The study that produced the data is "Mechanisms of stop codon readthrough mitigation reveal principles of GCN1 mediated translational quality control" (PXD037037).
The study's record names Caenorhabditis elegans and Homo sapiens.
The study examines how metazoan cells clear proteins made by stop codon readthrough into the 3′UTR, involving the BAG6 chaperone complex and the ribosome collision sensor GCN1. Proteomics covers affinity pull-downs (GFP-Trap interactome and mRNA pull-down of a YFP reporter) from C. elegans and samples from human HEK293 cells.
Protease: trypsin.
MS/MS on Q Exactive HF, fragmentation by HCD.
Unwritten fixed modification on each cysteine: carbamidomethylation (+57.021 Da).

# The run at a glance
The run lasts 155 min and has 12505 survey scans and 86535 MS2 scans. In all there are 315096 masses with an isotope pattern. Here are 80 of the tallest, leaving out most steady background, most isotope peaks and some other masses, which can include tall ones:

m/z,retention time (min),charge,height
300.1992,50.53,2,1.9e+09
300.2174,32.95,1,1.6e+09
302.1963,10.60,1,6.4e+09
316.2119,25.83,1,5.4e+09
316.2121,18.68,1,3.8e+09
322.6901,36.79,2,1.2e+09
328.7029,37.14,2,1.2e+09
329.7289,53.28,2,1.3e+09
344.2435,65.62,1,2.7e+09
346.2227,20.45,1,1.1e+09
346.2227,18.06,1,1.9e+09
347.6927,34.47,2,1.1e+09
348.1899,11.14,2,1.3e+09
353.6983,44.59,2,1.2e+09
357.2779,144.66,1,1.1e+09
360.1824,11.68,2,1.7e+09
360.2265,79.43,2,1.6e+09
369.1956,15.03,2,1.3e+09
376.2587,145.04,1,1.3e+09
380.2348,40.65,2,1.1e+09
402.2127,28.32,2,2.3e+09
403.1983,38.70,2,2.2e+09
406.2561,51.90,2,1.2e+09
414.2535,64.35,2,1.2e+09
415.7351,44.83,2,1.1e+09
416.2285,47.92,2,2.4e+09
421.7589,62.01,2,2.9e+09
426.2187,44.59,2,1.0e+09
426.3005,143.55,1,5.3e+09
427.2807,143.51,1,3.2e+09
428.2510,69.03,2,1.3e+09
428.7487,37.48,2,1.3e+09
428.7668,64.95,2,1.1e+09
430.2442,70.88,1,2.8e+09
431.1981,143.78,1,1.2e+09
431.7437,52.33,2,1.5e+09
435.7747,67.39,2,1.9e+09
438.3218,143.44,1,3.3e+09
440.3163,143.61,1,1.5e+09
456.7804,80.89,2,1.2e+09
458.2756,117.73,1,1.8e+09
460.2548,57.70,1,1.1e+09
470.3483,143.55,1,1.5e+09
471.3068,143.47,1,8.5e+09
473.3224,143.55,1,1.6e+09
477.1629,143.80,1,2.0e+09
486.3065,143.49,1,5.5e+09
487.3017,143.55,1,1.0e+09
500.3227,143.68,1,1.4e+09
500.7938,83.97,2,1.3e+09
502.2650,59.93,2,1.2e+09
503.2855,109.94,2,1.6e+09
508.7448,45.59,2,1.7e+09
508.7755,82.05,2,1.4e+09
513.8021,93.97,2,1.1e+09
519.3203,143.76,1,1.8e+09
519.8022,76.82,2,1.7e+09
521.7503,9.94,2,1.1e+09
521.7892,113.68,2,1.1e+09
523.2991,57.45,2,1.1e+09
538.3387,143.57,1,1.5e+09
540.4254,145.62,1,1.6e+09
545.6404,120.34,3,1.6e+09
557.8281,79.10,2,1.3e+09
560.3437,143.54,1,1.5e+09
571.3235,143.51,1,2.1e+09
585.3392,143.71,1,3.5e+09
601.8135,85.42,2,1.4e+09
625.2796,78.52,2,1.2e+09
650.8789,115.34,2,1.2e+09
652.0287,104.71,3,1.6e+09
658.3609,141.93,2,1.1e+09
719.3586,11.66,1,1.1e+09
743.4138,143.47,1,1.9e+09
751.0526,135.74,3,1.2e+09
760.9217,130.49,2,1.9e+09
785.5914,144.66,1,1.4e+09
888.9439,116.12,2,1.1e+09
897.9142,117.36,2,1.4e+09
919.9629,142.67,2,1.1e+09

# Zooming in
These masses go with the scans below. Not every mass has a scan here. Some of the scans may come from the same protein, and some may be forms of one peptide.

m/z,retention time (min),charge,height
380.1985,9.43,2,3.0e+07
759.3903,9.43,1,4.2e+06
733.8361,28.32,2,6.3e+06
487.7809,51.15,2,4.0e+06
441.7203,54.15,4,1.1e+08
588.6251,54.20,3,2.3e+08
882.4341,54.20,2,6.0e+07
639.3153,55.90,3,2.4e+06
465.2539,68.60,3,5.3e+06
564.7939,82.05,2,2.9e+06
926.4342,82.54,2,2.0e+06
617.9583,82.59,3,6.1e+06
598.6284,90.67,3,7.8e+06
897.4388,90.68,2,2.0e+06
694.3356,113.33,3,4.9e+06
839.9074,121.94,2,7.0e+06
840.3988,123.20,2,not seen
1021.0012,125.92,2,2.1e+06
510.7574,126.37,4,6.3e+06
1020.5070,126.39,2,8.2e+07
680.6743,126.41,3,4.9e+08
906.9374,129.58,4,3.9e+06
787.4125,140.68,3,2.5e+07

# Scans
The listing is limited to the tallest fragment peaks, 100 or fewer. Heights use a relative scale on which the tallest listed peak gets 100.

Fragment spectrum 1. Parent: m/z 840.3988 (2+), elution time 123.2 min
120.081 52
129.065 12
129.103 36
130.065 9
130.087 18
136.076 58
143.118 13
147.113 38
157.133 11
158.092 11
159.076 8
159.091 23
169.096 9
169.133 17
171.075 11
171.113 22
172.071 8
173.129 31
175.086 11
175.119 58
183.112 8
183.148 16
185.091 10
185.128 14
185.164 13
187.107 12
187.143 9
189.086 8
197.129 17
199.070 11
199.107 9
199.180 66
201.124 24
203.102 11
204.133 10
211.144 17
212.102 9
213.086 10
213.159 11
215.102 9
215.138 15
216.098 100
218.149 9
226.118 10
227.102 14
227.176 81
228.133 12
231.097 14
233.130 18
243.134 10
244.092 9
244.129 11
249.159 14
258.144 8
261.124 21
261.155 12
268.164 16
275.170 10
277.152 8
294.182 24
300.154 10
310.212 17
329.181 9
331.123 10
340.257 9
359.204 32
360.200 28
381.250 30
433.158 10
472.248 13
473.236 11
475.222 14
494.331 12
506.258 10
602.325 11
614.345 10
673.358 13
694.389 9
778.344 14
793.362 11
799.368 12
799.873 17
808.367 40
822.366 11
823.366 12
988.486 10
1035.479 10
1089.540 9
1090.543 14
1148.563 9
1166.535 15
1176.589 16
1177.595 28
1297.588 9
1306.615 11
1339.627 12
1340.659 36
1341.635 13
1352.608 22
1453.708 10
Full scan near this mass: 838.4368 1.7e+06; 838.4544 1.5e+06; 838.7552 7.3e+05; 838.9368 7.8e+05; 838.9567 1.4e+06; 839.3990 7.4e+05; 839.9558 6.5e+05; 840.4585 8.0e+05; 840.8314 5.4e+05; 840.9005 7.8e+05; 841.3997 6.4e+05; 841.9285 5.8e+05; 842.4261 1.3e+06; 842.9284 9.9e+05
Top candidate: TESDVINIFAN(deam)DGQR [95%]
Fragment assignments:
* 175.12 = y(1)
* 120.08 = imm(F)
* 808.37 = y(7)
* 360.20 = y(3)
* 475.22 = y(4)
* 1090.54 = b(10)
* 231.10 = b(2)
* 158.09 = y(1)-NH3
* 203.10 = a(2)
* 213.09 = b(2)-H2O
* 1035.48 = y(9)
* 433.16 = b(4)
* 1148.56 = y(10)

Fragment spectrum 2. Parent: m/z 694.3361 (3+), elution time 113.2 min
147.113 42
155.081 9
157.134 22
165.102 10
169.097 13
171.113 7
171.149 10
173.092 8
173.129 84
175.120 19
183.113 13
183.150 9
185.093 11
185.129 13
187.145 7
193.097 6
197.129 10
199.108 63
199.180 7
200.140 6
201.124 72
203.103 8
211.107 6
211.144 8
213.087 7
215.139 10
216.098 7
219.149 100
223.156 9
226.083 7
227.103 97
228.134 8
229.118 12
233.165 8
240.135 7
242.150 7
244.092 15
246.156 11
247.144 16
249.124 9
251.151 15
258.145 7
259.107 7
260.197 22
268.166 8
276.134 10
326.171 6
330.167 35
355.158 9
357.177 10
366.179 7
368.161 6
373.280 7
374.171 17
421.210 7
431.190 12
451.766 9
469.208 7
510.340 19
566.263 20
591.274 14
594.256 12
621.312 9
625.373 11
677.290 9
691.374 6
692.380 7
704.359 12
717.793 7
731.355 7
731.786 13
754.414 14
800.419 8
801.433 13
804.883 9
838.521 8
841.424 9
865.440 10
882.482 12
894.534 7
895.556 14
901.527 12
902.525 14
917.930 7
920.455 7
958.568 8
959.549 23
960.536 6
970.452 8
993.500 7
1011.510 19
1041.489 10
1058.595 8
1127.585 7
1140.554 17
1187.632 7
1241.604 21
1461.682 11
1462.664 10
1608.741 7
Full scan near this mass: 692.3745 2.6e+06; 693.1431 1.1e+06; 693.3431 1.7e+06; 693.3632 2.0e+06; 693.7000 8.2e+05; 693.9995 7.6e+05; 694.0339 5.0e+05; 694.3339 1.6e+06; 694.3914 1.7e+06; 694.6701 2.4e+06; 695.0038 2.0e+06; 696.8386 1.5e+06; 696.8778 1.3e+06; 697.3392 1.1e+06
Top candidate: FVPEFGYTEEQEDHIIK [99%]
Fragment assignments:
* 219.15 = a(2)
* 147.11 = y(1)
* 260.20 = y(2)
* 1241.60 = y(10)
* 510.34 = y(4)
* 1011.51 = y(8)
* 1140.55 = y(9)
* 374.17 = int PEF
* 247.14 = b(2)
* 754.41 = y(6)
* 594.26 = int PEFGY
* 431.19 = int PEFG
* 882.48 = y(7)
* 625.37 = y(5)
* 1461.68 = y(12)
* 865.44 = y(7)-NH3
* 804.88 = y(13) 2+
* 621.31 = y(10) 2+
* 187.15 = y(3) 2+
* 373.28 = y(3)
* 366.18 = int DHI
* 469.21 = int FGYT
* 731.36 = y(12) 2+
* 917.93 = y(15) 2+
* 1608.74 = y(13)
* 993.50 = y(8)-H2O
* 368.16 = int FGY
* 326.17 = int VPE

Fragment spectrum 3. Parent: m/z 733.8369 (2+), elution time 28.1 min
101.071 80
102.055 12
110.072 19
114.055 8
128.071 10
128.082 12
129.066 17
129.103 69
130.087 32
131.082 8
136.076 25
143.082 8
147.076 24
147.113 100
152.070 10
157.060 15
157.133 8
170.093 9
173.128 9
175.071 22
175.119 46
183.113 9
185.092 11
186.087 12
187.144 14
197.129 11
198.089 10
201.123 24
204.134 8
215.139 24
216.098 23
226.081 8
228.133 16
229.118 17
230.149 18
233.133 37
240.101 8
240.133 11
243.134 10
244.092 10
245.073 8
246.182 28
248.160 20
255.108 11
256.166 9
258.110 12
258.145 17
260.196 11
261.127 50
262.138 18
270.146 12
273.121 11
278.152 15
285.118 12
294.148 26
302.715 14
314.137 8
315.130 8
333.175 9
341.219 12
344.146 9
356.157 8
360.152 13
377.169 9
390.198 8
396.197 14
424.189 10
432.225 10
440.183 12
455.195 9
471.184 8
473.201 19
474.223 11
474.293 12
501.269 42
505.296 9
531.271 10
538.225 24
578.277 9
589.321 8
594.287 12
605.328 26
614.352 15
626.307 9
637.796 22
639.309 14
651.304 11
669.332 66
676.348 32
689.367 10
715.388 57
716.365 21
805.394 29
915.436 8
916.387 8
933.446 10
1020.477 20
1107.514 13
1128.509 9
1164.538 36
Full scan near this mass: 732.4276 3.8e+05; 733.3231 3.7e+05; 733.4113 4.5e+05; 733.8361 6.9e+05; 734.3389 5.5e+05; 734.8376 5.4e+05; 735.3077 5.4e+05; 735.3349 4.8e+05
Top candidate: SSQGSSQESDDIVK [99%]
Fragment assignments:
* 147.11 = y(1)
* 101.07 = imm(Q)
* 129.10 = y(1)-H2O
* 1164.54 = y(11)
* 676.35 = y(6)
* 130.09 = y(1)-NH3
* 805.39 = y(7)
* 246.18 = y(2)
* 147.08 = a(2)
* 637.80 = y(12)-H2O 2+
* 175.07 = b(2)
* 1020.48 = y(9)
* 157.06 = b(2)-H2O
* 1107.51 = y(10)
* 360.15 = b(4)
* 102.06 = imm(E)
* 285.12 = b(3)-H2O
* 474.29 = y(4)
* 273.12 = int SQG
* 255.11 = int SQG-H2O
* 933.45 = y(8)
* 344.15 = int DDI
* 589.32 = y(5)
* 915.44 = y(8)-H2O

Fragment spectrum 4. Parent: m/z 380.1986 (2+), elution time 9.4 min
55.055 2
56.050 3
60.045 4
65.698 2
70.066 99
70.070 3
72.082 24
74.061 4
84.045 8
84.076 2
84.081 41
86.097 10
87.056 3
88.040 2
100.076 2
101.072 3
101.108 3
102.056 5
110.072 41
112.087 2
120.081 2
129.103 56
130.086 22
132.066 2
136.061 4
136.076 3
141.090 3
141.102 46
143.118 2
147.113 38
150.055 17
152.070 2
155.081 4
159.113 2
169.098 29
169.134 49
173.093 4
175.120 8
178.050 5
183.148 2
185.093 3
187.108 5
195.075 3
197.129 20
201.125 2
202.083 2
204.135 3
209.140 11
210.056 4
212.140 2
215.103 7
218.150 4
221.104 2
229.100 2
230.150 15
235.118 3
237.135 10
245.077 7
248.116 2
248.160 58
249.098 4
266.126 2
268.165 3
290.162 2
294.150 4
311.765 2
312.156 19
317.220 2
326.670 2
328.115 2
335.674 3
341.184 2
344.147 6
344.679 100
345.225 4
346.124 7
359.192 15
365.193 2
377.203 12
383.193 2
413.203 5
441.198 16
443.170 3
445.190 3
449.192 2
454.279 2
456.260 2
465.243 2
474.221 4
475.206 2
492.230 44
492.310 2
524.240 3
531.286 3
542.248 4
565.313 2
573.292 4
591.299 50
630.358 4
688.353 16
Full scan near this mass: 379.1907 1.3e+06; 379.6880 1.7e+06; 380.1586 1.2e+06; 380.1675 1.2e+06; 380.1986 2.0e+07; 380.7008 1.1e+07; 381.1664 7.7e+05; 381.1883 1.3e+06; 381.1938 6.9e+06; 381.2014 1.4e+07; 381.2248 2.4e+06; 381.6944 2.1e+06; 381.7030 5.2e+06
Top candidate: APVDETK [99%]
Fragment assignments:
* 344.68 = y(6) 2+
* 70.07 = imm(P)
* 248.16 = y(2)
* 129.10 = y(1)-H2O
* 591.30 = y(5)
* 169.13 = int PV-CO
* 141.10 = a(2)
* 492.23 = y(4)
* 84.08 = imm(K-NH3)
* 147.11 = y(1)
* 169.10 = b(2)
* 72.08 = imm(V)
* 130.09 = y(1)-NH3
* 197.13 = int PV
* 312.16 = int PVD
* 688.35 = y(6)
* 441.20 = int PVDE
* 359.19 = y(3)-H2O
* 230.15 = y(2)-H2O
* 377.20 = y(3)
* 84.05 = imm(E-H2O)
* 245.08 = int DE
* 215.10 = int VD
* 346.12 = int DET
* 344.15 = int VDE
* 187.11 = int VD-CO
* 102.06 = imm(E)
* 74.06 = imm(T)
* 542.25 = int PVDET
* 573.29 = y(5)-H2O
* 474.22 = y(4)-H2O
* 101.11 = imm(K)
* 445.19 = int VDET
* 335.67 = y(6)-H2O 2+
* 268.17 = b(3)
* 88.04 = imm(D)
* 475.21 = y(4)-NH3
* 383.19 = b(4)
* 328.12 = int DET-H2O

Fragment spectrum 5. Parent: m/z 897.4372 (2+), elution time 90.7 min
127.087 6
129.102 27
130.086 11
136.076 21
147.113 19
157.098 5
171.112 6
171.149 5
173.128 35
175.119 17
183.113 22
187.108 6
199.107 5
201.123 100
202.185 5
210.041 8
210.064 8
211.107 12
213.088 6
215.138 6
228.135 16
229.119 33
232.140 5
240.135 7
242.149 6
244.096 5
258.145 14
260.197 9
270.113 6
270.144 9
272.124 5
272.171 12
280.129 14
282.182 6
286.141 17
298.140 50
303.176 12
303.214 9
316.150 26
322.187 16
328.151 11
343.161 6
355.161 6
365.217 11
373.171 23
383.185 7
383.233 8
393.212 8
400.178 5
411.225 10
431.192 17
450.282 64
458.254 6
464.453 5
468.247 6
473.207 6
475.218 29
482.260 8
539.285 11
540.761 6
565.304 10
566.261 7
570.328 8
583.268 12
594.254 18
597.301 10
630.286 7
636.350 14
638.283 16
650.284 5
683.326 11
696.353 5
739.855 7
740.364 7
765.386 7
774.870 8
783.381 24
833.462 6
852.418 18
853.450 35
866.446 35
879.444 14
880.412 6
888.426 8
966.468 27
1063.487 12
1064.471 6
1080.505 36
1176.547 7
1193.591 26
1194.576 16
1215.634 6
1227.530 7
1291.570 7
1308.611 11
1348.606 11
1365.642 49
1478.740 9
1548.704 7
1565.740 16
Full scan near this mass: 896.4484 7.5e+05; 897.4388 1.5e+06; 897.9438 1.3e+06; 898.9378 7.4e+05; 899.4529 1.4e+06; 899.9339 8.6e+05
Top candidate: EVSLGDLNNSEADFRK [99%]
Fragment assignments:
* 201.12 = a(2)
* 450.28 = y(3)
* 298.14 = b(3)-H2O
* 1365.64 = y(12)
* 1080.51 = y(9)
* 229.12 = b(2)
* 475.22 = y(8)-NH3 2+
* 966.47 = y(8)
* 129.10 = y(1)-H2O
* 316.15 = b(3)
* 1193.59 = y(10)
* 783.38 = y(14) 2+
* 373.17 = int SLGD
* 147.11 = y(1)
* 852.42 = y(7)
* 286.14 = int LGD
* 1565.74 = y(14)
* 228.14 = int LN
* 258.15 = int SLG
* 636.35 = y(5)
* 583.27 = b(6)-H2O
* 1063.49 = y(9)-NH3
* 211.11 = b(2)-H2O
* 1308.61 = y(11)
* 683.33 = y(12) 2+
* 130.09 = y(1)-NH3
* 1348.61 = y(12)-NH3
* 411.23 = b(4)-H2O
* 597.30 = y(10) 2+
* 565.30 = y(4)
* 1478.74 = y(13)
* 303.21 = y(2)
* 774.87 = y(14)-NH3 2+
* 888.43 = precursor-H2O 2+
* 765.39 = y(6)
* 740.36 = y(13) 2+ isotope
* 1548.70 = y(14)-NH3
* 1291.57 = y(11)-NH3
* 240.14 = int SLG-H2O
* 1176.55 = y(10)-NH3
* 739.86 = y(13) 2+
* 171.11 = int LG
* 343.16 = int DLN
* 540.76 = y(9) 2+
* 187.11 = int VS
* 468.25 = b(5)-H2O
* 696.35 = b(7)-H2O

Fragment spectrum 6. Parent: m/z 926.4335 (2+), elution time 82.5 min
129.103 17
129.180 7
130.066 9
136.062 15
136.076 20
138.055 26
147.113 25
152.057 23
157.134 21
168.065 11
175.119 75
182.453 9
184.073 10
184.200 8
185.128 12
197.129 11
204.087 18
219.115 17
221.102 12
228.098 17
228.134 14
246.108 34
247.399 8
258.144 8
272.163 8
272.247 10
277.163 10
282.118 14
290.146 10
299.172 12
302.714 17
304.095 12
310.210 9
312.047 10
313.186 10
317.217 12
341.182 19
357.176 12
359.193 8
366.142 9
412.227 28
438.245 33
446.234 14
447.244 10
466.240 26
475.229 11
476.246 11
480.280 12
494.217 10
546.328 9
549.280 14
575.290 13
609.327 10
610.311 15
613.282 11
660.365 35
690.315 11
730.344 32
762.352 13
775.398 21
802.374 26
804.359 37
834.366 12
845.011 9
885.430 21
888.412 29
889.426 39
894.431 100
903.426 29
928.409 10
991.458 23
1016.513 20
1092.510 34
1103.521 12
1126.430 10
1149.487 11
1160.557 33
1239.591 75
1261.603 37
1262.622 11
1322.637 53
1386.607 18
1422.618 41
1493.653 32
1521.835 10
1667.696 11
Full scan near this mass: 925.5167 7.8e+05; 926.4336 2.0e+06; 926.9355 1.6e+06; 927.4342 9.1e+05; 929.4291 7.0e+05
Top candidate: AISGHM(ox)FTTDDALSVDR [99%]
Fragment assignments:
* 894.43 = precursor-CH4SO 2+
* 175.12 = y(1)
* 1239.59 = y(11)
* 660.37 = y(6)
* 1092.51 = y(10)
* 438.25 = a(5)
* 730.34 = y(13)-CH4SO 2+
* 802.37 = y(15)-CH4SO 2+
* 466.24 = b(5)
* 991.46 = y(9)
* 775.40 = y(7)
* 157.13 = a(2)
* 1386.61 = y(12)
* 282.12 = int SGH
* 549.28 = b(6)-CH4SO
* 762.35 = y(13) 2+
* 834.37 = y(15) 2+
* 185.13 = b(2)
* 476.25 = y(4)
* 613.28 = b(6)
* 290.15 = y(2)
* 258.14 = int ISG
* 272.16 = b(3)

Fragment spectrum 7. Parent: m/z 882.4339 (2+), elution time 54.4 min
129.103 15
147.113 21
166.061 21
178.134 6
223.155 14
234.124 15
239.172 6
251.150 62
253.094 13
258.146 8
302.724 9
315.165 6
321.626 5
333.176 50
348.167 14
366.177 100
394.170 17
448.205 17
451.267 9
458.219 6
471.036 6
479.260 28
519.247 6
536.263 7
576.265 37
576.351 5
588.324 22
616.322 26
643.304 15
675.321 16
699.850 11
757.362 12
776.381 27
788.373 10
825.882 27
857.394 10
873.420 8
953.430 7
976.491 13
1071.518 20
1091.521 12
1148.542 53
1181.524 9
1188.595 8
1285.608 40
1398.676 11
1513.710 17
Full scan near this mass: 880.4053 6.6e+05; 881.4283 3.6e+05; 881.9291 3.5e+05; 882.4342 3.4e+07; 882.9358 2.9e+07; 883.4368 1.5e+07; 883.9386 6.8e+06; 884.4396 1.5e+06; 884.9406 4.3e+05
Top candidate: LHDLHGDSITVGADGEK [99%]
Fragment assignments:
* 366.18 = b(3)
* 251.15 = b(2)
* 1148.54 = y(12)
* 333.18 = y(3)
* 1285.61 = y(13)
* 576.27 = y(6)
* 479.26 = b(4)
* 825.88 = y(16) 2+
* 776.38 = y(8)
* 616.32 = b(5)
* 588.32 = a(5)
* 147.11 = y(1)
* 1071.52 = b(10)-H2O
* 448.21 = y(4)
* 1513.71 = y(15)
* 675.32 = y(7)
* 643.30 = y(13) 2+
* 129.10 = y(1)-H2O
* 223.16 = a(2)
* 348.17 = b(3)-H2O
* 253.09 = int HD
* 976.49 = y(10)
* 1091.52 = y(11)
* 757.36 = y(15) 2+
* 699.85 = y(14) 2+
* 1398.68 = y(14)
* 857.39 = b(8)-H2O
* 788.37 = b(7)
* 451.27 = a(4)
* 873.42 = precursor-H2O 2+
* 1188.60 = b(11)
* 258.15 = y(2)-H2O
* 536.26 = b(10)-H2O 2+
* 315.17 = y(3)-H2O
* 519.25 = y(5)

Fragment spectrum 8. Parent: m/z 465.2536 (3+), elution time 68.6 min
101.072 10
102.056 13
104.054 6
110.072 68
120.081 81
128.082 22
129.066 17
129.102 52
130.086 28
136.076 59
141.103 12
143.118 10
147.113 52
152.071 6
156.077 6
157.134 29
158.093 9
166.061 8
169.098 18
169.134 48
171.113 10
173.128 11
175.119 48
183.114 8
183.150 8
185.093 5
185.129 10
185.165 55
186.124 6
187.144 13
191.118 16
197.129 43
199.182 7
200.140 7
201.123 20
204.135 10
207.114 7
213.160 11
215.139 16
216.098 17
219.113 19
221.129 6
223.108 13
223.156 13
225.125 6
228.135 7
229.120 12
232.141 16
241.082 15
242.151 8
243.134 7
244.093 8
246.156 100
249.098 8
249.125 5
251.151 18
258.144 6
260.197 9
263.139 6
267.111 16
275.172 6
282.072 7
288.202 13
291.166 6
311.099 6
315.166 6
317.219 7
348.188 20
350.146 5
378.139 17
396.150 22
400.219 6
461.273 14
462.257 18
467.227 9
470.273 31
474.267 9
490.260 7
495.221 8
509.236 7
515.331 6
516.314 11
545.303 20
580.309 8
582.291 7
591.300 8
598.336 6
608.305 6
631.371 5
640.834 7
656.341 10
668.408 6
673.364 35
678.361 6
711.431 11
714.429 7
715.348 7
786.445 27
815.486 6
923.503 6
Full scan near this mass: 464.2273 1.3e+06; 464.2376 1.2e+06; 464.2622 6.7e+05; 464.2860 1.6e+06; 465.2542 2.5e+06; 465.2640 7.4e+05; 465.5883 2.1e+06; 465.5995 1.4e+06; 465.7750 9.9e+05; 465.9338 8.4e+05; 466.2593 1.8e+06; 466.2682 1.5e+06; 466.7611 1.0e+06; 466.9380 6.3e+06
Top candidate: IVEEHLQALDAR [99%]
Fragment assignments:
* 246.16 = y(2)
* 110.07 = imm(H)
* 185.17 = a(2)
* 175.12 = y(1)
* 673.36 = y(6)
* 786.45 = y(7)
* 396.15 = int EEH
* 545.30 = y(5)
* 462.26 = y(8) 2+
* 378.14 = int EEH-H2O
* 102.06 = imm(E)
* 213.16 = b(2)
* 101.07 = imm(Q)
* 656.34 = y(6)-NH3
* 158.09 = y(1)-NH3
* 474.27 = y(4)
* 495.22 = int VEEH
* 591.30 = y(10) 2+
* 580.31 = a(5)
* 640.83 = y(11) 2+
* 509.24 = int EEHL
* 582.29 = y(10)-H2O 2+
* 608.31 = b(5)
* 923.50 = y(8)

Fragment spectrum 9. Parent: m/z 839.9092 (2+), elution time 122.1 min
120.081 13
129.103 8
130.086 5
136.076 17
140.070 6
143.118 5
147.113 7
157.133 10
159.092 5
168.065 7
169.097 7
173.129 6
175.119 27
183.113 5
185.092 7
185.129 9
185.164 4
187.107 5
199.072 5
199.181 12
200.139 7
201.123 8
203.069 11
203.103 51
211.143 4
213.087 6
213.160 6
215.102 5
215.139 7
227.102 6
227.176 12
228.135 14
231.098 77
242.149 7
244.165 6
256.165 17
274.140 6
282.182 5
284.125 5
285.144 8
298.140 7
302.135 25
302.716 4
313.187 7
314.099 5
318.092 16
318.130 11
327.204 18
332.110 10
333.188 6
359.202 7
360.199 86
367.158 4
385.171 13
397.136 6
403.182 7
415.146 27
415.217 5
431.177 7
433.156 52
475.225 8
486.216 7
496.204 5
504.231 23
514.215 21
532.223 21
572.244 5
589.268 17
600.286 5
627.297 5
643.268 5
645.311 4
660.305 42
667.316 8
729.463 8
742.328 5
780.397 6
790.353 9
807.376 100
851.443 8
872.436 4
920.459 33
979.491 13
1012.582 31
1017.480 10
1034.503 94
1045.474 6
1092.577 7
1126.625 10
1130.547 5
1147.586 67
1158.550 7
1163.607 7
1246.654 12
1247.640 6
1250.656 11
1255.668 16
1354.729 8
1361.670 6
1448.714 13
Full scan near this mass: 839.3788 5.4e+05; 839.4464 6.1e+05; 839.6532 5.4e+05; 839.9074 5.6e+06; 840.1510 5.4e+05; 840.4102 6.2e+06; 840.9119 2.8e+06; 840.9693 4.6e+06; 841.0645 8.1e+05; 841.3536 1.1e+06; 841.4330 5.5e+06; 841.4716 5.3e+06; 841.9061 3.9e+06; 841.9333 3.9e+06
Against scan 1, this peptide measures about 0.98 Da lighter. Recurring here: that scan's b(2), b(4), y(1), y(3) and y(4). Shifted by that mass: scan 1's y(7) to 807.38, y(9) to 1034.50, y(10) to 1147.59.
Top candidate: TESDVINIFANDGQR [99%]
Fragment assignments:
* 807.38 = y(7)
* 1034.50 = y(9)
* 360.20 = y(3)
* 231.10 = b(2)
* 1147.59 = y(10)
* 433.16 = b(4)
* 203.10 = a(2)
* 660.31 = y(6)
* 920.46 = y(8)
* 415.15 = b(4)-H2O
* 175.12 = y(1)
* 302.14 = int SDV
* 504.23 = a(5)
* 514.22 = b(5)-H2O
* 532.22 = b(5)
* 327.20 = int VIN
* 589.27 = y(5)
* 228.14 = int IN
* 1448.71 = y(13)
* 120.08 = imm(F)
* 1246.65 = y(11)
* 318.13 = b(3)
* 1017.48 = y(9)-NH3
* 332.11 = int ESD
* 790.35 = y(7)-NH3
* 475.23 = y(4)
* 200.14 = int IN-CO
* 431.18 = int ESDV
* 1361.67 = y(12)
* 213.16 = int VI
* 213.09 = b(2)-H2O
* 742.33 = b(7)-NH3
* 627.30 = b(6)-H2O
* 284.13 = int SDV-H2O
* 215.10 = int DV
* 314.10 = int ESD-H2O
* 572.24 = y(5)-NH3
* 187.11 = int DV-CO
* 415.22 = int SDVI
* 645.31 = b(6)
* 872.44 = b(8)
* 185.16 = int VI-CO

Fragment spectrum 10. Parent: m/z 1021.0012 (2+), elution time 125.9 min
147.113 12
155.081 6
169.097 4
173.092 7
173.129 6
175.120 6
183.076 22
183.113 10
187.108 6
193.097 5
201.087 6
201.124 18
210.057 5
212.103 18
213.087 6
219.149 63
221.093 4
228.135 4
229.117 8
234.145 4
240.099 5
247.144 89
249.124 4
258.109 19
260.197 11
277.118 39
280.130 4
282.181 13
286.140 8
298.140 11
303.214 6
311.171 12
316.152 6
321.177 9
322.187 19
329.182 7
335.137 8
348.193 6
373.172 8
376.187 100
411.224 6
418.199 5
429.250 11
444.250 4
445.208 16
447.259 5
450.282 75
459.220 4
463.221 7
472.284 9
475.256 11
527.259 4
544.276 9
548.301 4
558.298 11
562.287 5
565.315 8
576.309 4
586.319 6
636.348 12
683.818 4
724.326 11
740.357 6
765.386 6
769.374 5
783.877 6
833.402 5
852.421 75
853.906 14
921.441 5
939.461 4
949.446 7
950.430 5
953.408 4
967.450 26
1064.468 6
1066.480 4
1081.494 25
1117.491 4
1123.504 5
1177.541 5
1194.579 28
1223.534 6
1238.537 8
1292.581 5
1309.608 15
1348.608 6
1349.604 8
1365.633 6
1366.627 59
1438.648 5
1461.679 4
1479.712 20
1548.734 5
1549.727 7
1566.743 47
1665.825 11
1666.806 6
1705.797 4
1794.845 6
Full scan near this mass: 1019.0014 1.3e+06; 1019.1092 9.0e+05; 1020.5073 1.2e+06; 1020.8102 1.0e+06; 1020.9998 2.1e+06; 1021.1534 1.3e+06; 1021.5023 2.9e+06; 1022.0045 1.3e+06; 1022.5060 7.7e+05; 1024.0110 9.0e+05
Against scan 5, the neutral mass is about 247.13 Da heavier. The peaks in common include scan 5's y(1), y(2), y(3), y(4), y(5), y(6) and y(7).
Top candidate: VFEVSLGDLNN(deam)SEADFRK [99%]
Fragment assignments:
* 376.19 = b(3)
* 247.14 = b(2)
* 852.42 = y(7)
* 450.28 = y(3)
* 219.15 = a(2)
* 1366.63 = y(12)
* 1566.74 = y(14)
* 277.12 = int FE
* 1194.58 = y(10)
* 967.45 = y(8)
* 1081.49 = y(9)
* 183.08 = int EA-H2O
* 1479.71 = y(13)
* 201.12 = int SL
* 1309.61 = y(11)
* 636.35 = y(5)
* 147.11 = y(1)
* 475.26 = b(4)
* 298.14 = int EVS-H2O
* 1665.83 = y(15)
* 183.11 = int SL-H2O
* 544.28 = b(5)-H2O
* 1349.60 = y(12)-NH3
* 373.17 = int SLGD
* 565.32 = y(4)
* 229.12 = int EV
* 286.14 = int LGD
* 1549.73 = y(14)-NH3
* 949.45 = y(8)-H2O
* 463.22 = int FEVS
* 173.09 = int EA-CO
* 765.39 = y(6)
* 173.13 = int SL-CO
* 783.88 = y(14) 2+
* 187.11 = int VS
* 303.21 = y(2)
* 201.09 = int EA
* 1348.61 = y(12)-H2O
* 1794.85 = y(16)
* 348.19 = a(3)
* 316.15 = int EVS
* 1064.47 = y(9)-NH3
* 740.36 = y(13) 2+
* 447.26 = a(4)
* 833.40 = y(15) 2+
* 562.29 = b(5)
* 1548.73 = y(14)-H2O
* 950.43 = y(8)-NH3
* 1292.58 = y(11)-NH3
* 1177.54 = y(10)-NH3
* 228.14 = int LN
* 249.12 = int FE-CO
* 683.82 = y(12) 2+
* 169.10 = int VS-H2O

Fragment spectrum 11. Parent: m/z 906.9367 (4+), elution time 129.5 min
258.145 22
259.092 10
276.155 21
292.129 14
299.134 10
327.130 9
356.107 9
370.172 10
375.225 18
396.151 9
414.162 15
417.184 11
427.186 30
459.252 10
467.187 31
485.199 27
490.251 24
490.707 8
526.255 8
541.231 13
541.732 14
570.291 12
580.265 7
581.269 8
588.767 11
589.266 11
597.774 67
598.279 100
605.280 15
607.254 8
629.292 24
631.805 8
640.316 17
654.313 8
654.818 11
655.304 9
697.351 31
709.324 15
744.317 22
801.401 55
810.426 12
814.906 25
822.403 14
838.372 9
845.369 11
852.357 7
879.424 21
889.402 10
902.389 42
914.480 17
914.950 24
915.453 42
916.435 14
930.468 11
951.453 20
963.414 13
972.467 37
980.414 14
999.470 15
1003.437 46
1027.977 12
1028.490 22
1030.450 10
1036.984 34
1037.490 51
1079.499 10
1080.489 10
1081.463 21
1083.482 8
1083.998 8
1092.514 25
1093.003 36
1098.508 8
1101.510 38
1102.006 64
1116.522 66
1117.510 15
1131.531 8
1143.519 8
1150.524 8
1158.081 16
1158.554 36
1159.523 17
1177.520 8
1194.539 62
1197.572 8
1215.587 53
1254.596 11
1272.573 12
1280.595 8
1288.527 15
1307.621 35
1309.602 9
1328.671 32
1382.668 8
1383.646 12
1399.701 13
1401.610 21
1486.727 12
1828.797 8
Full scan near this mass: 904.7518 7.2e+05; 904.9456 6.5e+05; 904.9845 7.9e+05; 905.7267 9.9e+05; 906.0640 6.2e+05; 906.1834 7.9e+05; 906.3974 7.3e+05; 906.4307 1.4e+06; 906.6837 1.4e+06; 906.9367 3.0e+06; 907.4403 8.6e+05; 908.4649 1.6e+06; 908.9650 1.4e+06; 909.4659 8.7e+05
Top candidate: ITQNDHLEQDLLEEDAESQERVDIPVDDVEK via the M+3 peak [99%]
Fragment assignments:
* 598.28 = b(10) 2+ isotope
* 597.77 = b(10) 2+
* 1102.01 = y(19) 2+ isotope
* 1194.54 = b(10)
* 801.40 = y(7)
* 1037.49 = y(18) 2+ isotope
* 915.45 = y(16) 2+ isotope
* 1101.51 = y(19) 2+
* 972.47 = y(17) 2+
* 1093.00 = y(19)-NH3 2+
* 1307.62 = b(11)
* 1036.98 = y(18) 2+
* 814.91 = y(14) 2+
* 1092.51 = y(19)-H2O 2+
* 914.95 = y(16) 2+
* 490.25 = y(4)
* 258.15 = y(2)-H2O
* 1028.49 = y(18)-NH3 2+
* 879.42 = y(15) 2+
* 276.16 = y(2)
* 951.45 = b(8)
* 375.23 = y(3)
* 914.48 = y(8)
* 709.32 = b(6)
* 605.28 = y(5)
* 822.40 = b(7)
* 1027.98 = y(18)-H2O 2+
* 589.27 = b(10)-NH3 2+
* 654.82 = b(11) 2+ isotope
* 588.77 = b(10)-H2O 2+
* 1079.50 = b(9)
* 1177.52 = b(10)-NH3
* 654.31 = b(11) 2+

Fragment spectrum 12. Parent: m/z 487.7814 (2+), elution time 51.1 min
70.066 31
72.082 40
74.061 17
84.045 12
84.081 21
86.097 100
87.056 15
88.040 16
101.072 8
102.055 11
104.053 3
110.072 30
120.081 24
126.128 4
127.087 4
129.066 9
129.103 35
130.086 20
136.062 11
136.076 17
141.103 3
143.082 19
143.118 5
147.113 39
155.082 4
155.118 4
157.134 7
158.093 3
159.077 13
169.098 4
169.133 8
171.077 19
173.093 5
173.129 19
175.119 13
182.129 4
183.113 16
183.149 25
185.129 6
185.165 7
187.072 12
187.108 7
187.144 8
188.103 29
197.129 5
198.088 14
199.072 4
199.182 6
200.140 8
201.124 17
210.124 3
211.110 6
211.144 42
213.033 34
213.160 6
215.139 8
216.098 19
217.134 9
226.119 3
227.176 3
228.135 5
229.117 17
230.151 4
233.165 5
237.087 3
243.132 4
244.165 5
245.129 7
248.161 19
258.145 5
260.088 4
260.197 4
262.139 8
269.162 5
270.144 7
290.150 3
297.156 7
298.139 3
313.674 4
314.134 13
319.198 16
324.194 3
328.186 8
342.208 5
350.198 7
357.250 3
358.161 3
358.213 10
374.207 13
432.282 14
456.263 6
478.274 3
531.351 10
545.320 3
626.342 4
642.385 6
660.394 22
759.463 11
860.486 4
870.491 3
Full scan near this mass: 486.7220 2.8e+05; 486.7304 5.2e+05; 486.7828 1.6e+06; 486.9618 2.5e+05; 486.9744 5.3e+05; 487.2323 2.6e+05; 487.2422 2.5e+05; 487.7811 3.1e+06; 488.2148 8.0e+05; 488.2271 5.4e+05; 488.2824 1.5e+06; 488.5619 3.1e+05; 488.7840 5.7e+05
Top candidate: NTVEVLATK [99%]
Fragment assignments:
* 86.10 = imm(L/I)
* 72.08 = imm(V)
* 147.11 = y(1)
* 129.10 = y(1)-H2O
* 188.10 = a(2)
* 660.39 = y(6)
* 84.08 = imm(K-NH3)
* 130.09 = y(1)-NH3
* 216.10 = b(2)
* 248.16 = y(2)
* 74.06 = imm(T)
* 319.20 = y(3)
* 87.06 = a(1)
* 198.09 = b(2)-H2O
* 432.28 = y(4)
* 84.05 = imm(E-H2O)
* 102.06 = imm(E)
* 759.46 = y(7)
* 531.35 = y(5)
* 328.19 = int VEV
* 297.16 = b(3)-H2O
* 642.39 = y(6)-H2O
* 199.07 = b(2)-NH3
* 230.15 = y(2)-H2O
* 298.14 = b(3)-NH3

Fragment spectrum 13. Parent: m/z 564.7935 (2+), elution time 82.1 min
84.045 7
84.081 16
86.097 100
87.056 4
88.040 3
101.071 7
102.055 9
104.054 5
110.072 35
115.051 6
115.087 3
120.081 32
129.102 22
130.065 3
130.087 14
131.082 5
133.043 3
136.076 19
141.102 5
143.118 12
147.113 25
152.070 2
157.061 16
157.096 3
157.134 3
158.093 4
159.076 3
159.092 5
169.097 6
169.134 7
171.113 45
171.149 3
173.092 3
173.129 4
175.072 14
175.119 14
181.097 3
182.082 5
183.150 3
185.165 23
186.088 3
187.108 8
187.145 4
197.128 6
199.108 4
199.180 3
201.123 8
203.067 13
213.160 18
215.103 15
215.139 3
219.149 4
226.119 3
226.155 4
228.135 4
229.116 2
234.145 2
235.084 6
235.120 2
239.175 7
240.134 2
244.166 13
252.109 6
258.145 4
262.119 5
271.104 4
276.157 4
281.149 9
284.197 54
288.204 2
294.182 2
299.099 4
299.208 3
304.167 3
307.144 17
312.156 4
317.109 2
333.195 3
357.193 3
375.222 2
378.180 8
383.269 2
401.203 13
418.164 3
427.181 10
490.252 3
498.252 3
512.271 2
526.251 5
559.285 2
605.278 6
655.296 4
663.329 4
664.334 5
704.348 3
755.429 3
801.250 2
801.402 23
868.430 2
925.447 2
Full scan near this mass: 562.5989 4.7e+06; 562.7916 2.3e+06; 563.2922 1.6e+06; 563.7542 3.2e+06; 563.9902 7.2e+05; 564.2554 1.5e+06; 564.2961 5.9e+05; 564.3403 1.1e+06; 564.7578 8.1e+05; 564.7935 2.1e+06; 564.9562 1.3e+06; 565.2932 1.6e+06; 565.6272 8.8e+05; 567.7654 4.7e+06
Top candidate: VDIPVDDVEK [99%]
Fragment assignments:
* 86.10 = imm(L/I)
* 147.11 = y(1)
* 801.40 = y(7)
* 129.10 = y(1)-H2O
* 84.08 = imm(K-NH3)
* 215.10 = b(2)
* 130.09 = y(1)-NH3
* 401.20 = y(7) 2+
* 427.18 = int PVDD
* 102.06 = imm(E)
* 187.11 = a(2)
* 84.05 = imm(E-H2O)
* 605.28 = y(5)
* 526.25 = int PVDDV
* 312.16 = int PVD
* 276.16 = y(2)
* 258.15 = y(2)-H2O
* 655.30 = int PVDDVE
* 704.35 = y(6)
* 490.25 = y(4)
* 88.04 = imm(D)
* 375.22 = y(3)

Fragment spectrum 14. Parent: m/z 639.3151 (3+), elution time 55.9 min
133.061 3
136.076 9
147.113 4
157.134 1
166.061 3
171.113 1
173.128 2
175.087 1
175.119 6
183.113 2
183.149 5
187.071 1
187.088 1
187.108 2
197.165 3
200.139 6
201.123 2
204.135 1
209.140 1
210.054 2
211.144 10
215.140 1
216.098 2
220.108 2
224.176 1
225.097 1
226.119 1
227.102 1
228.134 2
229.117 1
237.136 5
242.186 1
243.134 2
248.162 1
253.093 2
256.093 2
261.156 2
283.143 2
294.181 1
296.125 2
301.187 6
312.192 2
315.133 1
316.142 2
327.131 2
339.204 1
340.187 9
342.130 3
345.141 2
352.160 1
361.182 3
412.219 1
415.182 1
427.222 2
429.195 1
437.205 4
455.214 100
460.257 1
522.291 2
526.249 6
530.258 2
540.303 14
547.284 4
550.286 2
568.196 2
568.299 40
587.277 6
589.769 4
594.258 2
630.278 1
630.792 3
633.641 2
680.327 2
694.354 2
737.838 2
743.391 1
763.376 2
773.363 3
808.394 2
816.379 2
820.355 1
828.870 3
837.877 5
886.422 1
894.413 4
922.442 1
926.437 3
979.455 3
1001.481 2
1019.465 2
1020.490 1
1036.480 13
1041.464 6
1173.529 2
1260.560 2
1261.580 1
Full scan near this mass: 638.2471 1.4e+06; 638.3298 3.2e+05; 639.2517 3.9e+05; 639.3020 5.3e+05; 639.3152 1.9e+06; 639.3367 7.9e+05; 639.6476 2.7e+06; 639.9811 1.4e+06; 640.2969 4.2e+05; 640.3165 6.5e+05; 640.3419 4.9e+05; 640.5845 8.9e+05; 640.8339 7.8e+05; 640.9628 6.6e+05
Top candidate: KLEADVSHGGNNFSVGER [99%]
Fragment assignments:
* 1036.48 = y(10)
* 587.28 = y(11) 2+
* 175.12 = y(1)
* 837.88 = y(16) 2+
* 547.28 = y(5)
* 894.41 = y(17) 2+
* 773.36 = y(15) 2+
* 979.46 = y(9)
* 630.79 = y(12) 2+
* 828.87 = y(16)-H2O 2+
* 361.18 = y(3)
* 808.39 = y(7)
* 680.33 = y(13) 2+
* 1260.56 = y(12)
* 633.64 = precursor-NH3 3+
* 1173.53 = y(11)
* 1019.47 = y(10)-NH3
* 694.35 = y(6)
* 737.84 = y(14) 2+
* 530.26 = y(5)-NH3
* 460.26 = y(4)
* 743.39 = b(7)
* 242.19 = b(2)
* 224.18 = b(2)-H2O
* 922.44 = y(8)

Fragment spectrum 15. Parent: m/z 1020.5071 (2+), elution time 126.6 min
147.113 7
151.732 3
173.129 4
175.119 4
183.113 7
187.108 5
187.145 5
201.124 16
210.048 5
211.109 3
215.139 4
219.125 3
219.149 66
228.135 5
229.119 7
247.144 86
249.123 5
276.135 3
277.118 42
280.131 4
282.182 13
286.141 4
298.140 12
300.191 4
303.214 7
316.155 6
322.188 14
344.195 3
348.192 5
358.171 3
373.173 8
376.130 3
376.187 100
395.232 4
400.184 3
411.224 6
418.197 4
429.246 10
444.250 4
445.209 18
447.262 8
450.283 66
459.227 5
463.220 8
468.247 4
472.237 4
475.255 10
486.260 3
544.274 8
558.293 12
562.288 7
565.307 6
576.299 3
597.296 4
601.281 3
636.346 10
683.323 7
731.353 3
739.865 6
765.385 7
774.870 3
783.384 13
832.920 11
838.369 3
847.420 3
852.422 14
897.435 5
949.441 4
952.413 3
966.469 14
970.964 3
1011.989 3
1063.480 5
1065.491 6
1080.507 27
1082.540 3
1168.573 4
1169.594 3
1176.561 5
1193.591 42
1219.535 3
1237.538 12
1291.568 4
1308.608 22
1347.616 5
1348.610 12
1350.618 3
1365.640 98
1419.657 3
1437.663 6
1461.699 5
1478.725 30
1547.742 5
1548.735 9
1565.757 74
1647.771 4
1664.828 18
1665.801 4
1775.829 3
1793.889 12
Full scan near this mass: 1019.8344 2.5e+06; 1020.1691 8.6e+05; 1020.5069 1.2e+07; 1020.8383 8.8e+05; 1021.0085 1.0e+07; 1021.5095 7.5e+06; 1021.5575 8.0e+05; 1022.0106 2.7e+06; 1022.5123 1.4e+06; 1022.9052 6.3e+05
Against scan 10, the neutral mass is about 0.99 Da lighter. Shared peaks include scan 10's b(5), y(1), y(2), y(3), y(4), y(5), y(6) and y(7). Shifted by that mass: that scan's y(8) to 966.47, y(9) to 1080.51, y(10) to 1193.59, y(11) to 1308.61, y(12) to 1365.64.
Top candidate: VFEVSLGDLNNSEADFRK [99%]
Fragment assignments:
* 376.19 = b(3)
* 1365.64 = y(12)
* 247.14 = b(2)
* 1565.76 = y(14)
* 219.15 = a(2)
* 450.28 = y(3)
* 277.12 = int FE
* 1193.59 = y(10)
* 1478.73 = y(13)
* 1080.51 = y(9)
* 1308.61 = y(11)
* 1664.83 = y(15)
* 201.12 = int SL
* 852.42 = y(7)
* 966.47 = y(8)
* 783.38 = y(14) 2+
* 282.18 = int VSL-H2O
* 1348.61 = y(12)-NH3
* 832.92 = y(15) 2+
* 475.26 = b(4)
* 636.35 = y(5)
* 1548.74 = y(14)-NH3
* 544.27 = b(5)-H2O
* 447.26 = a(4)
* 463.22 = int FEVS
* 373.17 = int SLGD
* 303.21 = y(2)
* 229.12 = int EV
* 683.32 = y(12) 2+
* 765.39 = y(6)
* 562.29 = b(5)
* 147.11 = y(1)
* 183.11 = int SL-H2O
* 739.87 = y(13) 2+
* 565.31 = y(4)
* 348.19 = a(3)
* 249.12 = int FE-CO
* 1176.56 = y(10)-NH3
* 1547.74 = y(14)-H2O
* 228.14 = int LN
* 1461.70 = y(13)-NH3
* 187.11 = int VS
* 897.44 = y(16) 2+
* 1063.48 = y(9)-NH3
* 597.30 = y(10) 2+
* 300.19 = int VSL
* 286.14 = int LGD
* 949.44 = y(8)-NH3
* 173.13 = int SL-CO
* 731.35 = y(13)-NH3 2+
* 1011.99 = precursor-NH3 2+
* 774.87 = y(14)-NH3 2+
* 211.11 = int EV-H2O
* 970.96 = y(17) 2+
* 847.42 = b(8)
* 400.18 = int GDLN

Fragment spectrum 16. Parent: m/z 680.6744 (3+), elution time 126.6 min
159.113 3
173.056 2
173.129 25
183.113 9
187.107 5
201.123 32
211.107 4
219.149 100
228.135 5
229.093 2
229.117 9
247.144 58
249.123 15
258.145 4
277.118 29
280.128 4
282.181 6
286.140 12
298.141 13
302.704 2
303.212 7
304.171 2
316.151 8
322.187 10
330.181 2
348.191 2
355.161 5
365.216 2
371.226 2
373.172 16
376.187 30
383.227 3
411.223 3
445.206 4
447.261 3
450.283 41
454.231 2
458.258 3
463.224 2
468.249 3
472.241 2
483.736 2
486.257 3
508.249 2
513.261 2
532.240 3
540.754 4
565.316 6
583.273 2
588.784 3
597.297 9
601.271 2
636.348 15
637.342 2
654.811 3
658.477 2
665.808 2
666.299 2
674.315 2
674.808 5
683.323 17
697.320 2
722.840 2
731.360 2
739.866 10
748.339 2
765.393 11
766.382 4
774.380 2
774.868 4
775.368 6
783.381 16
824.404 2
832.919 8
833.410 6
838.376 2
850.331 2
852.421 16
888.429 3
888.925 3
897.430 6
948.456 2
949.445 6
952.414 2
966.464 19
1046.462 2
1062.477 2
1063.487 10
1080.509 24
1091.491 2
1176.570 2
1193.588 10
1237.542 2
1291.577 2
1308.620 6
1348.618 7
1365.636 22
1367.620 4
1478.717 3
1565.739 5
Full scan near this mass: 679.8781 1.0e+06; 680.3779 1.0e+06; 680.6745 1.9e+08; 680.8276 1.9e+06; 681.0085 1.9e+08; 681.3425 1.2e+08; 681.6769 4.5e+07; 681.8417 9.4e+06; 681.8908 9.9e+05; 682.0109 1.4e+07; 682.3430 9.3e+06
The same neutral mass as scan 15, at another charge and at about the same time. Shared peaks include that scan's y(12), y(12) 2+, y(13), y(13) 2+, y(14), y(14) 2+, y(15) 2+ and y(16) 2+.
Top candidate: VFEVSLGDLNNSEADFRK [99%]
Fragment assignments:
* 219.15 = a(2)
* 247.14 = b(2)
* 450.28 = y(3)
* 201.12 = int SL
* 376.19 = b(3)
* 277.12 = int FE
* 173.13 = int SL-CO
* 1080.51 = y(9)
* 1365.64 = y(12)
* 966.46 = y(8)
* 683.32 = y(12) 2+
* 852.42 = y(7)
* 783.38 = y(14) 2+
* 373.17 = int SLGD
* 636.35 = y(5)
* 249.12 = int FE-CO
* 298.14 = int EVS-H2O
* 286.14 = int LGD
* 765.39 = y(6)
* 1193.59 = y(10)
* 739.87 = y(13) 2+
* 1063.49 = y(9)-NH3
* 229.12 = int EV
* 183.11 = int SL-H2O
* 597.30 = y(10) 2+
* 832.92 = y(15) 2+
* 316.15 = int EVS
* 303.21 = y(2)
* 1348.62 = y(12)-NH3
* 565.32 = y(4)
* 897.43 = y(16) 2+
* 775.37 = y(14)-NH3 2+ isotope
* 949.45 = y(8)-NH3
* 1308.62 = y(11)
* 228.14 = int LN
* 187.11 = int VS
* 1565.74 = y(14)
* 674.81 = y(12)-NH3 2+
* 540.75 = y(9) 2+
* 774.87 = y(14)-NH3 2+
* 258.15 = int SLG
* 211.11 = int EV-H2O
* 588.78 = y(10)-NH3 2+
* 888.93 = y(16)-NH3 2+
* 654.81 = y(11) 2+
* 159.11 = int VS-CO
* 532.24 = y(9)-NH3 2+
* 1478.72 = y(13)
* 888.43 = y(16)-H2O 2+
* 348.19 = a(3)
* 483.74 = y(8) 2+
* 1176.57 = y(10)-NH3
* 731.36 = y(13)-NH3 2+
* 774.38 = y(14)-H2O 2+
* 948.46 = y(8)-H2O
* 1291.58 = y(11)-NH3
* 824.40 = y(15)-NH3 2+
* 229.09 = int NN
* 674.32 = y(12)-H2O 2+
* 173.06 = int GD

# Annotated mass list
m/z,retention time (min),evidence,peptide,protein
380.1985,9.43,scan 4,APVDETK,mrp-5
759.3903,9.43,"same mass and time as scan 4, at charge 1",APVDETK,mrp-5
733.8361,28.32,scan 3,SSQGSSQESDDIVK,mrp-5
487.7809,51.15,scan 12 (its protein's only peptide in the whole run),NTVEVLATK,C03B1.14 (rests on one peptide)
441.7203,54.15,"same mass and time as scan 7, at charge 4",LHDLHGDSITVGADGEK,rps-3A
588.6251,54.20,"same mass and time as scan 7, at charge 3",LHDLHGDSITVGADGEK,rps-3A
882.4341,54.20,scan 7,LHDLHGDSITVGADGEK,rps-3A
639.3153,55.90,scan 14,KLEADVSHGGNNFSVGER,mrp-5
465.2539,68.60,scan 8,IVEEHLQALDAR,ZZ-type domain-containing protein (Q19107)
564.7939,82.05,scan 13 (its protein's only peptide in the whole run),VDIPVDDVEK,smf-1 (rests on one peptide)
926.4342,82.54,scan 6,AISGHM(ox)FTTDDALSVDR,mrp-5
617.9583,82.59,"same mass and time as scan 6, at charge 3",AISGHM(ox)FTTDDALSVDR,mrp-5
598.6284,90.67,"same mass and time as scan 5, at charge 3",EVSLGDLNNSEADFRK,rps-3A
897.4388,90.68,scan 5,EVSLGDLNNSEADFRK,rps-3A
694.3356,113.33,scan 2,FVPEFGYTEEQEDHIIK,ZZ-type domain-containing protein (Q19107)
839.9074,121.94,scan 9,TESDVINIFANDGQR,mrp-5
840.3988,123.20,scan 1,TESDVINIFAN(deam)DGQR,mrp-5
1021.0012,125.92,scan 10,VFEVSLGDLNN(deam)SEADFRK,rps-3A
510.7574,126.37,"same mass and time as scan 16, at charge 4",VFEVSLGDLNNSEADFRK,rps-3A
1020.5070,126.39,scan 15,VFEVSLGDLNNSEADFRK,rps-3A
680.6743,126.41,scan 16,VFEVSLGDLNNSEADFRK,rps-3A
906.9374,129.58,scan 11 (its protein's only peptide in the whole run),ITQNDHLEQDLLEEDAESQERVDIPVDDVEK via the M+3 peak,smf-1 (rests on one peptide)
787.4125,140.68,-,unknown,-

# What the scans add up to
- Scans 1, 3, 4, 6, 9 and 14: 5 peptides of Multidrug resistance-associated protein 5 (mrp-5, G5EE72). These scans cover residues 245-259, 478-484, 530-546, 1242-1259 and 1372-1385 of its 1427 residues.
- Scans 2 and 8: 2 peptides of ZZ-type domain-containing protein (CELE_F02C12.1, Q19107). These scans cover residues 244-260 and 647-658 of its 817 residues.
- Scans 5, 7, 10, 15 and 16: 3 peptides of Small ribosomal subunit protein eS1 (rps-3A, P48154). These scans cover residues 64-81 and 226-242 of its 257 residues.
- Scans 11 and 13: 2 peptides of NRAMP-like transporter smf-1 (smf-1, Q21434). These scans cover residues 19-49 of its 562 residues.